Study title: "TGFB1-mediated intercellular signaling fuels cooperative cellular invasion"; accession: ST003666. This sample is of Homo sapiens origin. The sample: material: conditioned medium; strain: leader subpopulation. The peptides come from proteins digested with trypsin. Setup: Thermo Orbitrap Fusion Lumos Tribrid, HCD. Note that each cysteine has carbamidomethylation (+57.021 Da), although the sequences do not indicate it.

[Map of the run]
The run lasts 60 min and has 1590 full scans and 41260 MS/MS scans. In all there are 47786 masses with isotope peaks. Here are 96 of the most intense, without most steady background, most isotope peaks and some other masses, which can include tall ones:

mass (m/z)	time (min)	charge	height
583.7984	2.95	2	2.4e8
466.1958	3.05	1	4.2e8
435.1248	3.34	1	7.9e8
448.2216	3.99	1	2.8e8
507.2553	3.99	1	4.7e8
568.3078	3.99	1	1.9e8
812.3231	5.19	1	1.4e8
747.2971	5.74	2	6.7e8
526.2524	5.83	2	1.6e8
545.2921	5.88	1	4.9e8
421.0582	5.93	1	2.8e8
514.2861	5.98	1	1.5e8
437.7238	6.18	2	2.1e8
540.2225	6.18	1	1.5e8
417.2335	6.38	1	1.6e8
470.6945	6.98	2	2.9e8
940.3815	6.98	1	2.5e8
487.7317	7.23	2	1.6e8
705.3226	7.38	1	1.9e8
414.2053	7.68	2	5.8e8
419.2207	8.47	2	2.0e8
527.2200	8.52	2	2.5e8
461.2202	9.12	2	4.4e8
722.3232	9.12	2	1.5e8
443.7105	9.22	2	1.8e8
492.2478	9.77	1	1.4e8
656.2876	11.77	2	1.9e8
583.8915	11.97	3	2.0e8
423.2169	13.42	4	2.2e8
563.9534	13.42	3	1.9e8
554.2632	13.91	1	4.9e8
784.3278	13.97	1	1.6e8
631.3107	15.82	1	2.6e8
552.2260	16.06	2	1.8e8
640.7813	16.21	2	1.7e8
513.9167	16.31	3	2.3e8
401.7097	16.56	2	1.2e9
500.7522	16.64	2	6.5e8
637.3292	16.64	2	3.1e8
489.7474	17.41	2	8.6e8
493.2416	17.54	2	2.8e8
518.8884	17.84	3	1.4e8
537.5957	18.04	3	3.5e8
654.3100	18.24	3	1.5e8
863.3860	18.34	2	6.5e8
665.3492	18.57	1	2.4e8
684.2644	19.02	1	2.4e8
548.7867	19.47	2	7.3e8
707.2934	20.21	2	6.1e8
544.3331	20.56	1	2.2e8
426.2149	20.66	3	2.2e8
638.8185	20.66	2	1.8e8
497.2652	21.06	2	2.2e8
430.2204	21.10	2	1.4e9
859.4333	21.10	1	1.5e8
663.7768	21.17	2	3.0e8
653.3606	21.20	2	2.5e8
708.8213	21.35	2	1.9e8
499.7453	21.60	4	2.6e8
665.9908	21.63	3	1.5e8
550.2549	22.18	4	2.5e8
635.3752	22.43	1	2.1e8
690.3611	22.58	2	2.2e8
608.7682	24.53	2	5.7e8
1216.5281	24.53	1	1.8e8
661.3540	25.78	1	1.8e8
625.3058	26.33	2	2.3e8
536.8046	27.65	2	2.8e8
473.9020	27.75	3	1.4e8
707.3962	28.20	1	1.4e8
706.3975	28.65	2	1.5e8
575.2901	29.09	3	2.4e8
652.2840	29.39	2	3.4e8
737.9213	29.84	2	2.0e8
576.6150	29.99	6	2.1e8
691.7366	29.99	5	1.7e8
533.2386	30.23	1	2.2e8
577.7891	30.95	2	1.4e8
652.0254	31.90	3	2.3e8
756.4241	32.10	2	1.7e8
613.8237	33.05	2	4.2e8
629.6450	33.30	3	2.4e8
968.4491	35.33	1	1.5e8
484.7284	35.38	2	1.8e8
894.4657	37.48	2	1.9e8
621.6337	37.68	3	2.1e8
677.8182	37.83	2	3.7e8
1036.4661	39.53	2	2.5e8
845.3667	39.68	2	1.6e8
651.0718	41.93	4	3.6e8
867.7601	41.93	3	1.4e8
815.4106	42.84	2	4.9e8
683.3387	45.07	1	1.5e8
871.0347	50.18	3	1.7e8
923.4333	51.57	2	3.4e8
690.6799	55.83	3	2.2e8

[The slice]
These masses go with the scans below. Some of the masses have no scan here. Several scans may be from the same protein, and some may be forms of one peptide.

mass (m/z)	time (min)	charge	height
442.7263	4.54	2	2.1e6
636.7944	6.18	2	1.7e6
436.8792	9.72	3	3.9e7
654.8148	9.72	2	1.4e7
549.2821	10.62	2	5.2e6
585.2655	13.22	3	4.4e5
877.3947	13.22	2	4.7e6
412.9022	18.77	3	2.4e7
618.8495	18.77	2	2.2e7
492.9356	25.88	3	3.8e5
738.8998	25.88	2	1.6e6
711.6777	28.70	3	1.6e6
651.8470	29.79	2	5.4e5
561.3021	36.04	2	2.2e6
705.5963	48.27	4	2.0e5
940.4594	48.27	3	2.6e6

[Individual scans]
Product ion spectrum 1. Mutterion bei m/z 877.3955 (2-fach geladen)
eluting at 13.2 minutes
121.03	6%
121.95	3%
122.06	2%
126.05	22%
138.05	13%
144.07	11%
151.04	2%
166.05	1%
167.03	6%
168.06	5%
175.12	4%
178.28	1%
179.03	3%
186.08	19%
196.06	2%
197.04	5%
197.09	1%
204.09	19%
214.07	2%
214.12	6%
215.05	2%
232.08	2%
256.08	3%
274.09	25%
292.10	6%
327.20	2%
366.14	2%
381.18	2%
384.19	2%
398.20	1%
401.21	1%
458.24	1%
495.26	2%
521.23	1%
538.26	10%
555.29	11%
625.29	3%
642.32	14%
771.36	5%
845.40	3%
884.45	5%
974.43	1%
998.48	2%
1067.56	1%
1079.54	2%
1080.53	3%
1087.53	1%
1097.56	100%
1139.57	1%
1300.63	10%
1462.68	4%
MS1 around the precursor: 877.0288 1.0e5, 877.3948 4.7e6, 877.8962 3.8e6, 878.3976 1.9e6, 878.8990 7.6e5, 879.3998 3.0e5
Peak labels:
  175.12 y(1)
  401.21 y(3)
  458.24 y(4)
  555.29 y(5)
  642.32 y(6)
  771.36 y(7)
  884.45 y(8)
  998.48 y(9)
  214.12 b(2)
  327.20 b(3)
  384.19 y(3)-NH3
  538.26 y(5)-NH3
  625.29 y(6)-NH3
  197.09 b(2)-NH3
  138.05 HexNAc fragment
  144.07 HexNAc fragment
  168.06 HexNAc-2H2O
  186.08 HexNAc-H2O
  204.09 HexNAc
  274.09 NeuAc-H2O
  292.10 NeuAc
  366.14 HexHexNAc
  1097.56 Y0
  1300.63 Y1
  381.18 internal PGPE
Rank 1: VNLES(+656.23)PGPER
Match confidence: fairly confident, 90%

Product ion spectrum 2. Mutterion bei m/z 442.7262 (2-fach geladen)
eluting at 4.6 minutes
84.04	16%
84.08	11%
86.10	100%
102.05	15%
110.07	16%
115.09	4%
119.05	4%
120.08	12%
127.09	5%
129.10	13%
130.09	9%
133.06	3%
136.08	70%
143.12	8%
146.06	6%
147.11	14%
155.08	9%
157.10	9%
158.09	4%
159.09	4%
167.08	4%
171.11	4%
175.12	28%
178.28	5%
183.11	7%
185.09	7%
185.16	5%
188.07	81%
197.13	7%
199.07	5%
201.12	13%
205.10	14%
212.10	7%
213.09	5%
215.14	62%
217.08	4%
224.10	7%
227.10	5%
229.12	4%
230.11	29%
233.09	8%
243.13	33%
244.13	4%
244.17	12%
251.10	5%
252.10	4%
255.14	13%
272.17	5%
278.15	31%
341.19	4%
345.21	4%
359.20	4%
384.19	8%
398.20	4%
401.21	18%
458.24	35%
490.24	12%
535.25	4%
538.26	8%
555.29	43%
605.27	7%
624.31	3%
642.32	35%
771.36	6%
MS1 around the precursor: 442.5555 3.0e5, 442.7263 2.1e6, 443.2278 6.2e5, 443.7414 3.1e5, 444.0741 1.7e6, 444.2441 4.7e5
Peak labels:
  175.12 y(1)
  401.21 y(3)
  458.24 y(4)
  555.29 y(5)
  278.15 y(5) 2+
  642.32 y(6)
  771.36 y(7)
  243.13 b(2)
  158.09 y(1)-NH3
  384.19 y(3)-NH3
  538.26 y(5)-NH3
  624.31 y(6)-H2O
  215.14 a(2)
  127.09 internal PG-CO
  155.08 internal PG
  157.10 internal SP-CO
  167.08 internal SP-H2O
  185.09 internal SP
  199.07 internal ES-H2O
  217.08 internal ES
  227.10 internal PE
  84.04 immonium E-H2O
  86.10 immonium L/I
  102.05 immonium E
Rank 1: LESPGPER
Match confidence: confident, 99%

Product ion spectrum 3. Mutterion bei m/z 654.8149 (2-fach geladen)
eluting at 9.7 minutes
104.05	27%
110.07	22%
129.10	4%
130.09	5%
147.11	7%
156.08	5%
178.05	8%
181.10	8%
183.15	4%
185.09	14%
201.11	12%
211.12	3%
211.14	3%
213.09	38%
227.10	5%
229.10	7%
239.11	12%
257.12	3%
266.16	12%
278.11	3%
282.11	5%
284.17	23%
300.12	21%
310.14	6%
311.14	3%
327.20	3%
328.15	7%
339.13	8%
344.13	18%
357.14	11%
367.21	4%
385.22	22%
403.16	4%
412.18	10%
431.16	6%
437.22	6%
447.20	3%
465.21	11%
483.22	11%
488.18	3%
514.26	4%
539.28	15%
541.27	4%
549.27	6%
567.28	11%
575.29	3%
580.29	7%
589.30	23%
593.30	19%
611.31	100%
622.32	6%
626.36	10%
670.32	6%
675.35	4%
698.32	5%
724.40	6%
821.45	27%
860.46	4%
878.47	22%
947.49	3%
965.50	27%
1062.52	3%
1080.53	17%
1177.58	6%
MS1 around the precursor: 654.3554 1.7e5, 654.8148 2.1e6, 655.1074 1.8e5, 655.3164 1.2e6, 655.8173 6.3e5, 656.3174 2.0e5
Peak labels:
  147.11 y(1)
  284.17 y(2)
  385.22 y(3)
  514.26 y(4)
  611.31 y(5)
  724.40 y(6)
  821.45 y(7)
  878.47 y(8)
  965.50 y(9)
  1080.53 y(10)
  1177.58 y(11)
  589.30 y(11) 2+
  229.10 b(2)
  344.13 b(3)
  431.16 b(4)
  488.18 b(5)
  698.32 b(7)
  129.10 y(1)-H2O
  130.09 y(1)-NH3
  266.16 y(2)-H2O
  367.21 y(3)-H2O
  593.30 y(5)-H2O
  860.46 y(8)-H2O
  947.49 y(9)-H2O
  1062.52 y(10)-H2O
  580.29 y(11)-H2O 2+
  201.11 a(2)
  403.16 a(4)
  670.32 a(7)
  183.15 internal PL-CO
  185.09 internal PD-CO
  211.12 internal TH-CO
  211.14 internal PL
  213.09 internal PD
  227.10 internal PE
  239.11 internal TH
  282.11 internal PDS-H2O
  300.12 internal PDS
  310.14 internal PET-H2O
  328.15 internal PET
  357.14 internal PDSG
  465.21 internal PETH
  567.28 internal PDSGPL
  675.35 internal PLPETH
  104.05 immonium M
  110.07 immonium H
Rank 1: MPDSGPLPETHK
Match confidence: confident, 99%

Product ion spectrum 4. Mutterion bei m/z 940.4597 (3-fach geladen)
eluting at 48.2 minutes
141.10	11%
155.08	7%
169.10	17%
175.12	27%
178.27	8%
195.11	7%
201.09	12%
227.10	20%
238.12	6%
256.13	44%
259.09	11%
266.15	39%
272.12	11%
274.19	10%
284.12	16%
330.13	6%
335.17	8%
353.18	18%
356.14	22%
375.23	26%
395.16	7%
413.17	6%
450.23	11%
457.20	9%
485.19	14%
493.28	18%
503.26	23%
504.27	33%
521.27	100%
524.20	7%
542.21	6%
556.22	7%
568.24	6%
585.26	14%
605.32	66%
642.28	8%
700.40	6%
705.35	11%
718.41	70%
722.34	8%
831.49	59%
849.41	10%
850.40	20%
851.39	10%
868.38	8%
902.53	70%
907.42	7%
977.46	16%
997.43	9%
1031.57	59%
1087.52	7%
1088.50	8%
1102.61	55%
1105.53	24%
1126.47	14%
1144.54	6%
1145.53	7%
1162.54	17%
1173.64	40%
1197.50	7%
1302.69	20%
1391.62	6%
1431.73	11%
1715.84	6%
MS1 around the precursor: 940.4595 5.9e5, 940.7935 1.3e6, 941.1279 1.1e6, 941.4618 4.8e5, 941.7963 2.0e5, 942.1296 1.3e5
Peak labels:
  175.12 y(1)
  274.19 y(2)
  375.23 y(3)
  504.27 y(4)
  605.32 y(5)
  718.41 y(6)
  831.49 y(7)
  902.53 y(8)
  1031.57 y(9)
  1102.61 y(10)
  1173.64 y(11)
  1302.69 y(12)
  1431.73 y(13)
  169.10 b(2)
  256.13 b(3)
  353.18 b(4)
  450.23 b(5)
  521.27 b(6)
  705.35 b(8)
  849.41 b(10)
  977.46 b(11)
  1105.53 b(12)
  1162.54 b(13)
  700.40 y(6)-H2O
  238.12 b(3)-H2O
  335.17 b(4)-H2O
  503.26 b(6)-H2O
  1087.52 b(12)-H2O
  1088.50 b(12)-NH3
  1144.54 b(13)-H2O
  1145.53 b(13)-NH3
  141.10 a(2)
  493.28 a(6)
  155.08 internal GP
  195.11 internal PP
  201.09 internal EA
  227.10 internal PE
  259.09 internal EE
  266.15 internal PPA
  272.12 internal EAA
  284.12 internal GPE
  330.13 internal EEA
  356.14 internal PEE
  413.17 internal GPEE
  457.20 internal PSGSQ
  485.19 internal PEEE
  556.22 internal PEEEA
  585.26 internal PSGSQQ
Rank 1: PASPPAPSGSQQGPEEEAAEALLTETVR
Match confidence: confident, 99%

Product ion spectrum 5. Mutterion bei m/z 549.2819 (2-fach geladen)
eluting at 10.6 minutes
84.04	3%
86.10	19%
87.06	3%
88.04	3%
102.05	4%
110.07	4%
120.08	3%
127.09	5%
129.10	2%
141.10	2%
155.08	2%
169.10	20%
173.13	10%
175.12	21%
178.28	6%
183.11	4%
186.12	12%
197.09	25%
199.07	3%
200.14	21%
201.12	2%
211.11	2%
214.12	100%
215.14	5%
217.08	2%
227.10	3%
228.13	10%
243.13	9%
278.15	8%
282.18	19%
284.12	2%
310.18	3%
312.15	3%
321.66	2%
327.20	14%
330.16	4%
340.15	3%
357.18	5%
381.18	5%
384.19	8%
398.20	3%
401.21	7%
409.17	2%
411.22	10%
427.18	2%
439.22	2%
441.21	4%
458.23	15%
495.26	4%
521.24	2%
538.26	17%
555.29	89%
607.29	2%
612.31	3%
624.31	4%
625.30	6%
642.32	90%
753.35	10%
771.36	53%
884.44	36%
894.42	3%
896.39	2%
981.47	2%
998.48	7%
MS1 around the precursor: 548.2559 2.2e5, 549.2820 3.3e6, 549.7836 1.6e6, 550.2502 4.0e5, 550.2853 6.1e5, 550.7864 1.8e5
Compared with scan 2, this peptide measures about 213.11 Da heavier. Shared peaks include scan 2's y(1), y(3), y(4), y(5), y(5) 2+, y(6) and y(7).
Peak labels:
  175.12 y(1)
  401.21 y(3)
  458.23 y(4)
  555.29 y(5)
  278.15 y(5) 2+
  642.32 y(6)
  321.66 y(6) 2+
  771.36 y(7)
  884.44 y(8)
  998.48 y(9)
  214.12 b(2)
  327.20 b(3)
  384.19 y(3)-NH3
  441.21 y(4)-NH3
  538.26 y(5)-NH3
  624.31 y(6)-H2O
  625.30 y(6)-NH3
  753.35 y(7)-H2O
  981.47 y(9)-NH3
  197.09 b(2)-NH3
  310.18 b(3)-NH3
  439.22 b(4)-NH3
  186.12 a(2)
  127.09 internal PG-CO
  155.08 internal PG
  199.07 internal ES-H2O
  200.14 internal NL-CO
  215.14 internal LE-CO
  217.08 internal ES
  227.10 internal PE
  228.13 internal NL
  243.13 internal LE
  284.12 internal GPE
  312.15 internal LES-H2O
  330.16 internal LES
  357.18 internal NLE
  381.18 internal PGPE
  84.04 immonium E-H2O
  86.10 immonium L/I
  87.06 immonium N
  102.05 immonium E
Rank 1: VNLESPGPER
Match confidence: confident, 99%

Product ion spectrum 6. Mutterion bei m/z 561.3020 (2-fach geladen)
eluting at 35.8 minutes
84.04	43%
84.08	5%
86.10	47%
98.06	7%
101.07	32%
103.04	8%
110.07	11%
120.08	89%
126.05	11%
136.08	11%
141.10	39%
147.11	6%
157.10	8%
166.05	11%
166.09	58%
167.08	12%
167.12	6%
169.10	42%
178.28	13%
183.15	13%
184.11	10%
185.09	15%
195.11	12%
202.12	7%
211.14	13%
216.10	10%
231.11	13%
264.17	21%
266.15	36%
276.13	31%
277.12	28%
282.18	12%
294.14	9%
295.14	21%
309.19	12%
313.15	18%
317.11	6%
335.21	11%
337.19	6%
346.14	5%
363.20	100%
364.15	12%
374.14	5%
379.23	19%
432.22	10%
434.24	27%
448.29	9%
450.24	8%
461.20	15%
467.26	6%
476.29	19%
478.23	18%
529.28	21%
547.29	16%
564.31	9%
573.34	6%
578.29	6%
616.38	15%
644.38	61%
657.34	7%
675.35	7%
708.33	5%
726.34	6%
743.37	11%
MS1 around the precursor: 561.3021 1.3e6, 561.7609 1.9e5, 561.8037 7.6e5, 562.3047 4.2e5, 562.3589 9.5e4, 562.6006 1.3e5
Peak labels:
  166.09 y(1)
  294.14 y(2)
  478.23 y(4)
  743.37 y(7)
  169.10 b(2)
  282.18 b(3)
  379.23 b(4)
  476.29 b(5)
  573.34 b(6)
  644.38 b(7)
  276.13 y(2)-H2O
  277.12 y(2)-NH3
  364.15 y(3)-NH3
  461.20 y(4)-NH3
  726.34 y(7)-NH3
  264.17 b(3)-H2O
  141.10 a(2)
  448.29 a(5)
  616.38 a(7)
  157.10 internal PS-CO
  167.08 internal PS-H2O
  167.12 internal PP-CO
  183.15 internal PL-CO
  185.09 internal PS
  195.11 internal PP
  211.14 internal PL
  216.10 internal SQ
  266.15 internal PPA
  295.14 internal PSQ-H2O
  313.15 internal PSQ
  363.20 internal PPPA
  450.24 internal PPAPS
  578.29 internal PPAPSQ
  84.04 immonium Q-NH3
  86.10 immonium L/I
  101.07 immonium Q
  120.08 immonium F
Rank 1: APLPPPAPSQF
Match confidence: confident, 99%

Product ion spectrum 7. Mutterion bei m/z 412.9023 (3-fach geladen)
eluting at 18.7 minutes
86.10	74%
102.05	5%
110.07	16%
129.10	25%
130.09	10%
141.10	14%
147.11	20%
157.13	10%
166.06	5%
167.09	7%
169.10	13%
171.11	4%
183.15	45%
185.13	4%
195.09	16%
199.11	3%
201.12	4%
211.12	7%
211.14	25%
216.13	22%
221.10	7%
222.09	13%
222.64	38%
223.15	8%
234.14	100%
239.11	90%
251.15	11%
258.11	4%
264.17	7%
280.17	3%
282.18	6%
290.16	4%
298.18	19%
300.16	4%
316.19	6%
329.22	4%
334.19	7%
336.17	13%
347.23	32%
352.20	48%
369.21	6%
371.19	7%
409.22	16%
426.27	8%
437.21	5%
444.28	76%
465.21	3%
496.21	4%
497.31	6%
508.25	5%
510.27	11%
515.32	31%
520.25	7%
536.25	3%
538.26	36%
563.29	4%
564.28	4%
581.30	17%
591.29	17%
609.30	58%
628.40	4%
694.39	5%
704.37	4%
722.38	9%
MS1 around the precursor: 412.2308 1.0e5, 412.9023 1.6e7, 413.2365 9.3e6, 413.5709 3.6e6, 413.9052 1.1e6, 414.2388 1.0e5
Peak labels:
  147.11 y(1)
  234.14 y(2)
  347.23 y(3)
  444.28 y(4)
  222.64 y(4) 2+
  515.32 y(5)
  628.40 y(6)
  239.11 b(2)
  352.20 b(3)
  409.22 b(4)
  538.26 b(5)
  609.30 b(6)
  722.38 b(7)
  129.10 y(1)-H2O
  130.09 y(1)-NH3
  216.13 y(2)-H2O
  329.22 y(3)-H2O
  426.27 y(4)-H2O
  497.31 y(5)-H2O
  221.10 b(2)-H2O
  334.19 b(3)-H2O
  520.25 b(5)-H2O
  591.29 b(6)-H2O
  704.37 b(7)-H2O
  211.12 a(2)
  510.27 a(5)
  581.30 a(6)
  694.39 a(7)
  141.10 internal AP-CO
  157.13 internal AL-CO
  169.10 internal AP
  171.11 internal LG
  183.15 internal PL-CO
  185.13 internal AL
  201.12 internal LS
  211.14 internal PL
  251.15 internal HL
  258.11 internal GEA
  280.17 internal PLS-H2O
  282.18 internal LAP
  298.18 internal PLS
  300.16 internal LGE
  369.21 internal APLS
  371.19 internal LGEA
  437.21 internal HLGE
  86.10 immonium L/I
  102.05 immonium E
  110.07 immonium H
Rank 1: THLGEALAPLSK
Match confidence: confident, 99%

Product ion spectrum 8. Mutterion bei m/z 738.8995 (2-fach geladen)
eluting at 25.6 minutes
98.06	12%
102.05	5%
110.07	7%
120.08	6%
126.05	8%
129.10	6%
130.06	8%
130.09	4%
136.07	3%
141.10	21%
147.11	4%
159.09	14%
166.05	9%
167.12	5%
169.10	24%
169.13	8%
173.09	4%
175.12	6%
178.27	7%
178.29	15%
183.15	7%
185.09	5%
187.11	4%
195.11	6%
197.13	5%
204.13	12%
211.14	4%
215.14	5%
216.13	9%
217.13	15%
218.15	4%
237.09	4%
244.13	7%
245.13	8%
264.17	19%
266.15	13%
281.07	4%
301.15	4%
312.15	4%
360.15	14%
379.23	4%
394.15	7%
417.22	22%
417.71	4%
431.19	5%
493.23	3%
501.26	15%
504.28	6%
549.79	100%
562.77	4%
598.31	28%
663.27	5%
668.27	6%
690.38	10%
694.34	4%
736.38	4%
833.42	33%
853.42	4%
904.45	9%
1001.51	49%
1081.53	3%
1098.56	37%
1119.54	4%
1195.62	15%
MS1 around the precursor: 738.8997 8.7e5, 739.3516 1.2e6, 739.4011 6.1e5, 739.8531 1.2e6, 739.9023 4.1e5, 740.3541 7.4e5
Relative to scan 6, the neutral mass is about 355.19 Da heavier. The peaks in common include that scan's b(2) and b(4). Shifted by that mass: scan 6's y(4) to 833.42 (y(7) here), y(7) to 1098.56 (y(10) here).
Peak labels:
  175.12 y(1)
  833.42 y(7)
  417.22 y(7) 2+
  904.45 y(8)
  1001.51 y(9)
  501.26 y(9) 2+
  1098.56 y(10)
  549.79 y(10) 2+
  1195.62 y(11)
  598.31 y(11) 2+
  169.10 b(2)
  379.23 b(4)
  1081.53 y(10)-NH3
  264.17 b(3)-H2O
  141.10 a(2)
  167.12 internal PP-CO
  183.15 internal PL-CO
  185.09 internal PS
  195.11 internal PP
  211.14 internal PL
  266.15 internal PPA
  120.08 immonium F
Rank 1: APLPPPAPSQFQAR
Match confidence: confident, 99%

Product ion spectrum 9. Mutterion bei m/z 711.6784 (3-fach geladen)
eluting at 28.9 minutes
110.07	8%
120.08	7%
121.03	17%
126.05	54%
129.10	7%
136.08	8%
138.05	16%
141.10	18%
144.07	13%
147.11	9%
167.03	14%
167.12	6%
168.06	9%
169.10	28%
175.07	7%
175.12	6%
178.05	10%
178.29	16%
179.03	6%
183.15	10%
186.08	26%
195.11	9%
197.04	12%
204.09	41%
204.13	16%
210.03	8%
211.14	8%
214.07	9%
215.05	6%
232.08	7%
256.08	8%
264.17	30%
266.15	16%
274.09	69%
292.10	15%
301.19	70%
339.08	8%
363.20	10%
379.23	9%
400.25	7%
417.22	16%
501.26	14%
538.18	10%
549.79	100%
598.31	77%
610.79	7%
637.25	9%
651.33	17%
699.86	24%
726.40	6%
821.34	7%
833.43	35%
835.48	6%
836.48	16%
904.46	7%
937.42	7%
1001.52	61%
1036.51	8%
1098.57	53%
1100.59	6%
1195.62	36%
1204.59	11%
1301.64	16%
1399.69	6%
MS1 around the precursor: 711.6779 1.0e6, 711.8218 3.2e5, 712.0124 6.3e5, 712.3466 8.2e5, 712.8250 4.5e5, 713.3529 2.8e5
Peak labels: none made
Rank 1: none found

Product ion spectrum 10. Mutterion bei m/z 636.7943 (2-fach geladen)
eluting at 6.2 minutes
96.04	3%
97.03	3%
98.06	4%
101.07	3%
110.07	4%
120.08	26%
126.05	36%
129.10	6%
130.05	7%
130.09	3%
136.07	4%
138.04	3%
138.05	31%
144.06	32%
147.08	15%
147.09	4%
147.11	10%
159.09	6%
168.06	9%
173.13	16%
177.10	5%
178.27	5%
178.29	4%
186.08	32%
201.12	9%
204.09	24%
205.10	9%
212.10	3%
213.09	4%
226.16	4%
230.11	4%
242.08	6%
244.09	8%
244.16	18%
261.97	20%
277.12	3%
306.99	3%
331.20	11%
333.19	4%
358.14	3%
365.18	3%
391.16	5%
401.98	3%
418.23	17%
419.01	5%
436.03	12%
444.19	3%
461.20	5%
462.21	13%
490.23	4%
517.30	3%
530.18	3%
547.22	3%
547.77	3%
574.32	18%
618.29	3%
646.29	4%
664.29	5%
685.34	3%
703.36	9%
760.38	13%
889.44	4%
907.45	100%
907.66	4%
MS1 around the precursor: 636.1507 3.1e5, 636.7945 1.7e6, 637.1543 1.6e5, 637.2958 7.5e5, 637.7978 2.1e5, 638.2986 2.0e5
Peak labels:
  147.11 y(1)
  244.16 y(2)
  331.20 y(3)
  418.23 y(4)
  517.30 y(5)
  574.32 y(6)
  703.36 y(7)
  760.38 y(8)
  205.10 b(2)
  391.16 b(4)
  490.23 b(5)
  664.29 b(7)
  129.10 y(1)-H2O
  130.09 y(1)-NH3
  226.16 y(2)-H2O
  685.34 y(7)-H2O
  646.29 b(7)-H2O
  177.10 a(2)
  138.05 HexNAc fragment
  144.06 HexNAc fragment
  168.06 HexNAc-2H2O
  186.08 HexNAc-H2O
  204.09 HexNAc
  907.45 Y0
  244.09 internal GEG
  120.08 immonium F
Rank 1: FGEGVSSPK, carrying O-linked sugar of composition HexNAc1Hex1 (+365.132 Da) at an undetermined site
Match confidence: fairly confident, 90%

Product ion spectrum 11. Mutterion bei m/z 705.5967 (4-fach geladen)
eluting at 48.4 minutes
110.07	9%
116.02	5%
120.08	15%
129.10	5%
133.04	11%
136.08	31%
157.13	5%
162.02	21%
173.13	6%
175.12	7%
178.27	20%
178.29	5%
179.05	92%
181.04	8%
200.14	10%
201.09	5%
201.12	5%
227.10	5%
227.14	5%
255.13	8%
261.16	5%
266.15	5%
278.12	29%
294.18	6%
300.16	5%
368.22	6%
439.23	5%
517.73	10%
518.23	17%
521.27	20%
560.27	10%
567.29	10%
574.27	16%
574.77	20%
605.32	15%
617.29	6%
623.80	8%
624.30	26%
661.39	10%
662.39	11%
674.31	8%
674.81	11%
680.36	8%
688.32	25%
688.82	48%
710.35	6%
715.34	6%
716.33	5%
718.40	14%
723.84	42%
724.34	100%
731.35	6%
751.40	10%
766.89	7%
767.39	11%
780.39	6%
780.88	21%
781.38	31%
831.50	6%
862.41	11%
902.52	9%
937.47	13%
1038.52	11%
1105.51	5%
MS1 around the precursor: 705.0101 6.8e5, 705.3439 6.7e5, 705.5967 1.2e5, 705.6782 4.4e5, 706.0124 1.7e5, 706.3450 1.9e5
The same neutral mass as scan 4, at another charge and at about the same time. Shared peaks include that scan's b(6), b(12), y(1), y(5), y(6), y(7) and y(8).
Peak labels:
  175.12 y(1)
  605.32 y(5)
  718.40 y(6)
  831.50 y(7)
  902.52 y(8)
  780.88 y(14) 2+
  521.27 b(6)
  1105.51 b(12)
  781.38 y(14) 2+ isotope
Rank 1: PASPPAPSGSQQGPEEEAAEALLTETVR
Match confidence: fairly confident, 90%

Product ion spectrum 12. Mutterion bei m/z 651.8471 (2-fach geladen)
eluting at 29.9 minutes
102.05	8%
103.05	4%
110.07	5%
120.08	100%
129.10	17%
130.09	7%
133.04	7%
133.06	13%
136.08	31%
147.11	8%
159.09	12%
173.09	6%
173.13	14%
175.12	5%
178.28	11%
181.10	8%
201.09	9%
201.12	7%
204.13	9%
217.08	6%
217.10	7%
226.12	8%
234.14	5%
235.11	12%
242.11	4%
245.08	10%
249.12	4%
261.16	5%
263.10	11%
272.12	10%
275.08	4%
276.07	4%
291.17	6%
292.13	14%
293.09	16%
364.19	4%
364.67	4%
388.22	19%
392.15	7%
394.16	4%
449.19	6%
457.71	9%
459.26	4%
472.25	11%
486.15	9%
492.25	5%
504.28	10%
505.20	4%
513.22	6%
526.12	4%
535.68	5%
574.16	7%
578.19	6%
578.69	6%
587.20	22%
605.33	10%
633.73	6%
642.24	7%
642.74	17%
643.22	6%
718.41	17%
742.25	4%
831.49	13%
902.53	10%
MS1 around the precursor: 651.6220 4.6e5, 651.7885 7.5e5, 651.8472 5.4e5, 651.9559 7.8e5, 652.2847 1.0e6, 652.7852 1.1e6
Compared with scan 4, the neutral mass is about 1516.68 Da lighter. The peaks in common include that scan's y(1), y(4), y(5), y(6), y(7) and y(8).
Peak labels:
  175.12 y(1)
  504.28 y(4)
  605.33 y(5)
  718.41 y(6)
  831.49 y(7)
  902.53 y(8)
  201.09 b(2)
  272.12 b(3)
  102.05 a(1)
  173.09 a(2)
Rank 1: EAAEALLTETVR
Match confidence: fairly confident, 90%

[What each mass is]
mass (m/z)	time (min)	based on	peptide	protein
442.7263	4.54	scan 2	LESPGPER	VGF
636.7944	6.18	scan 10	FGEGVSSPK, carrying O-linked sugar of composition HexNAc1Hex1 (+365.132 Da) at an undetermined site	VGF
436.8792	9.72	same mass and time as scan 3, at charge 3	MPDSGPLPETHK	VGF
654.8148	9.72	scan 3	MPDSGPLPETHK	VGF
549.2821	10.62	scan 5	VNLESPGPER	VGF
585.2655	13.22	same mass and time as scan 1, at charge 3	VNLES(+656.23)PGPER	VGF
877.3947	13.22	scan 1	VNLES(+656.23)PGPER	VGF
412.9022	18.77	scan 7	THLGEALAPLSK	VGF
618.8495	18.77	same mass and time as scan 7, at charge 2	THLGEALAPLSK	VGF
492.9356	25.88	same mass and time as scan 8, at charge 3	APLPPPAPSQFQAR	VGF
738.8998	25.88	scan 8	APLPPPAPSQFQAR	VGF
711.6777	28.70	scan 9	unlabelled	-
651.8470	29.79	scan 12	EAAEALLTETVR	VGF
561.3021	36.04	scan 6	APLPPPAPSQF	VGF
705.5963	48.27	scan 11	PASPPAPSGSQQGPEEEAAEALLTETVR	VGF
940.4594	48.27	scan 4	PASPPAPSGSQQGPEEEAAEALLTETVR	VGF

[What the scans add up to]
- Scans 1, 2, 3, 4, 5, 6, 7, 8, 10, 11 and 12: 9 peptides of Neurosecretory protein VGF (VGF, O15240). These scans cover residues 93-120, 195-204 and 221-267 of its 615 residues.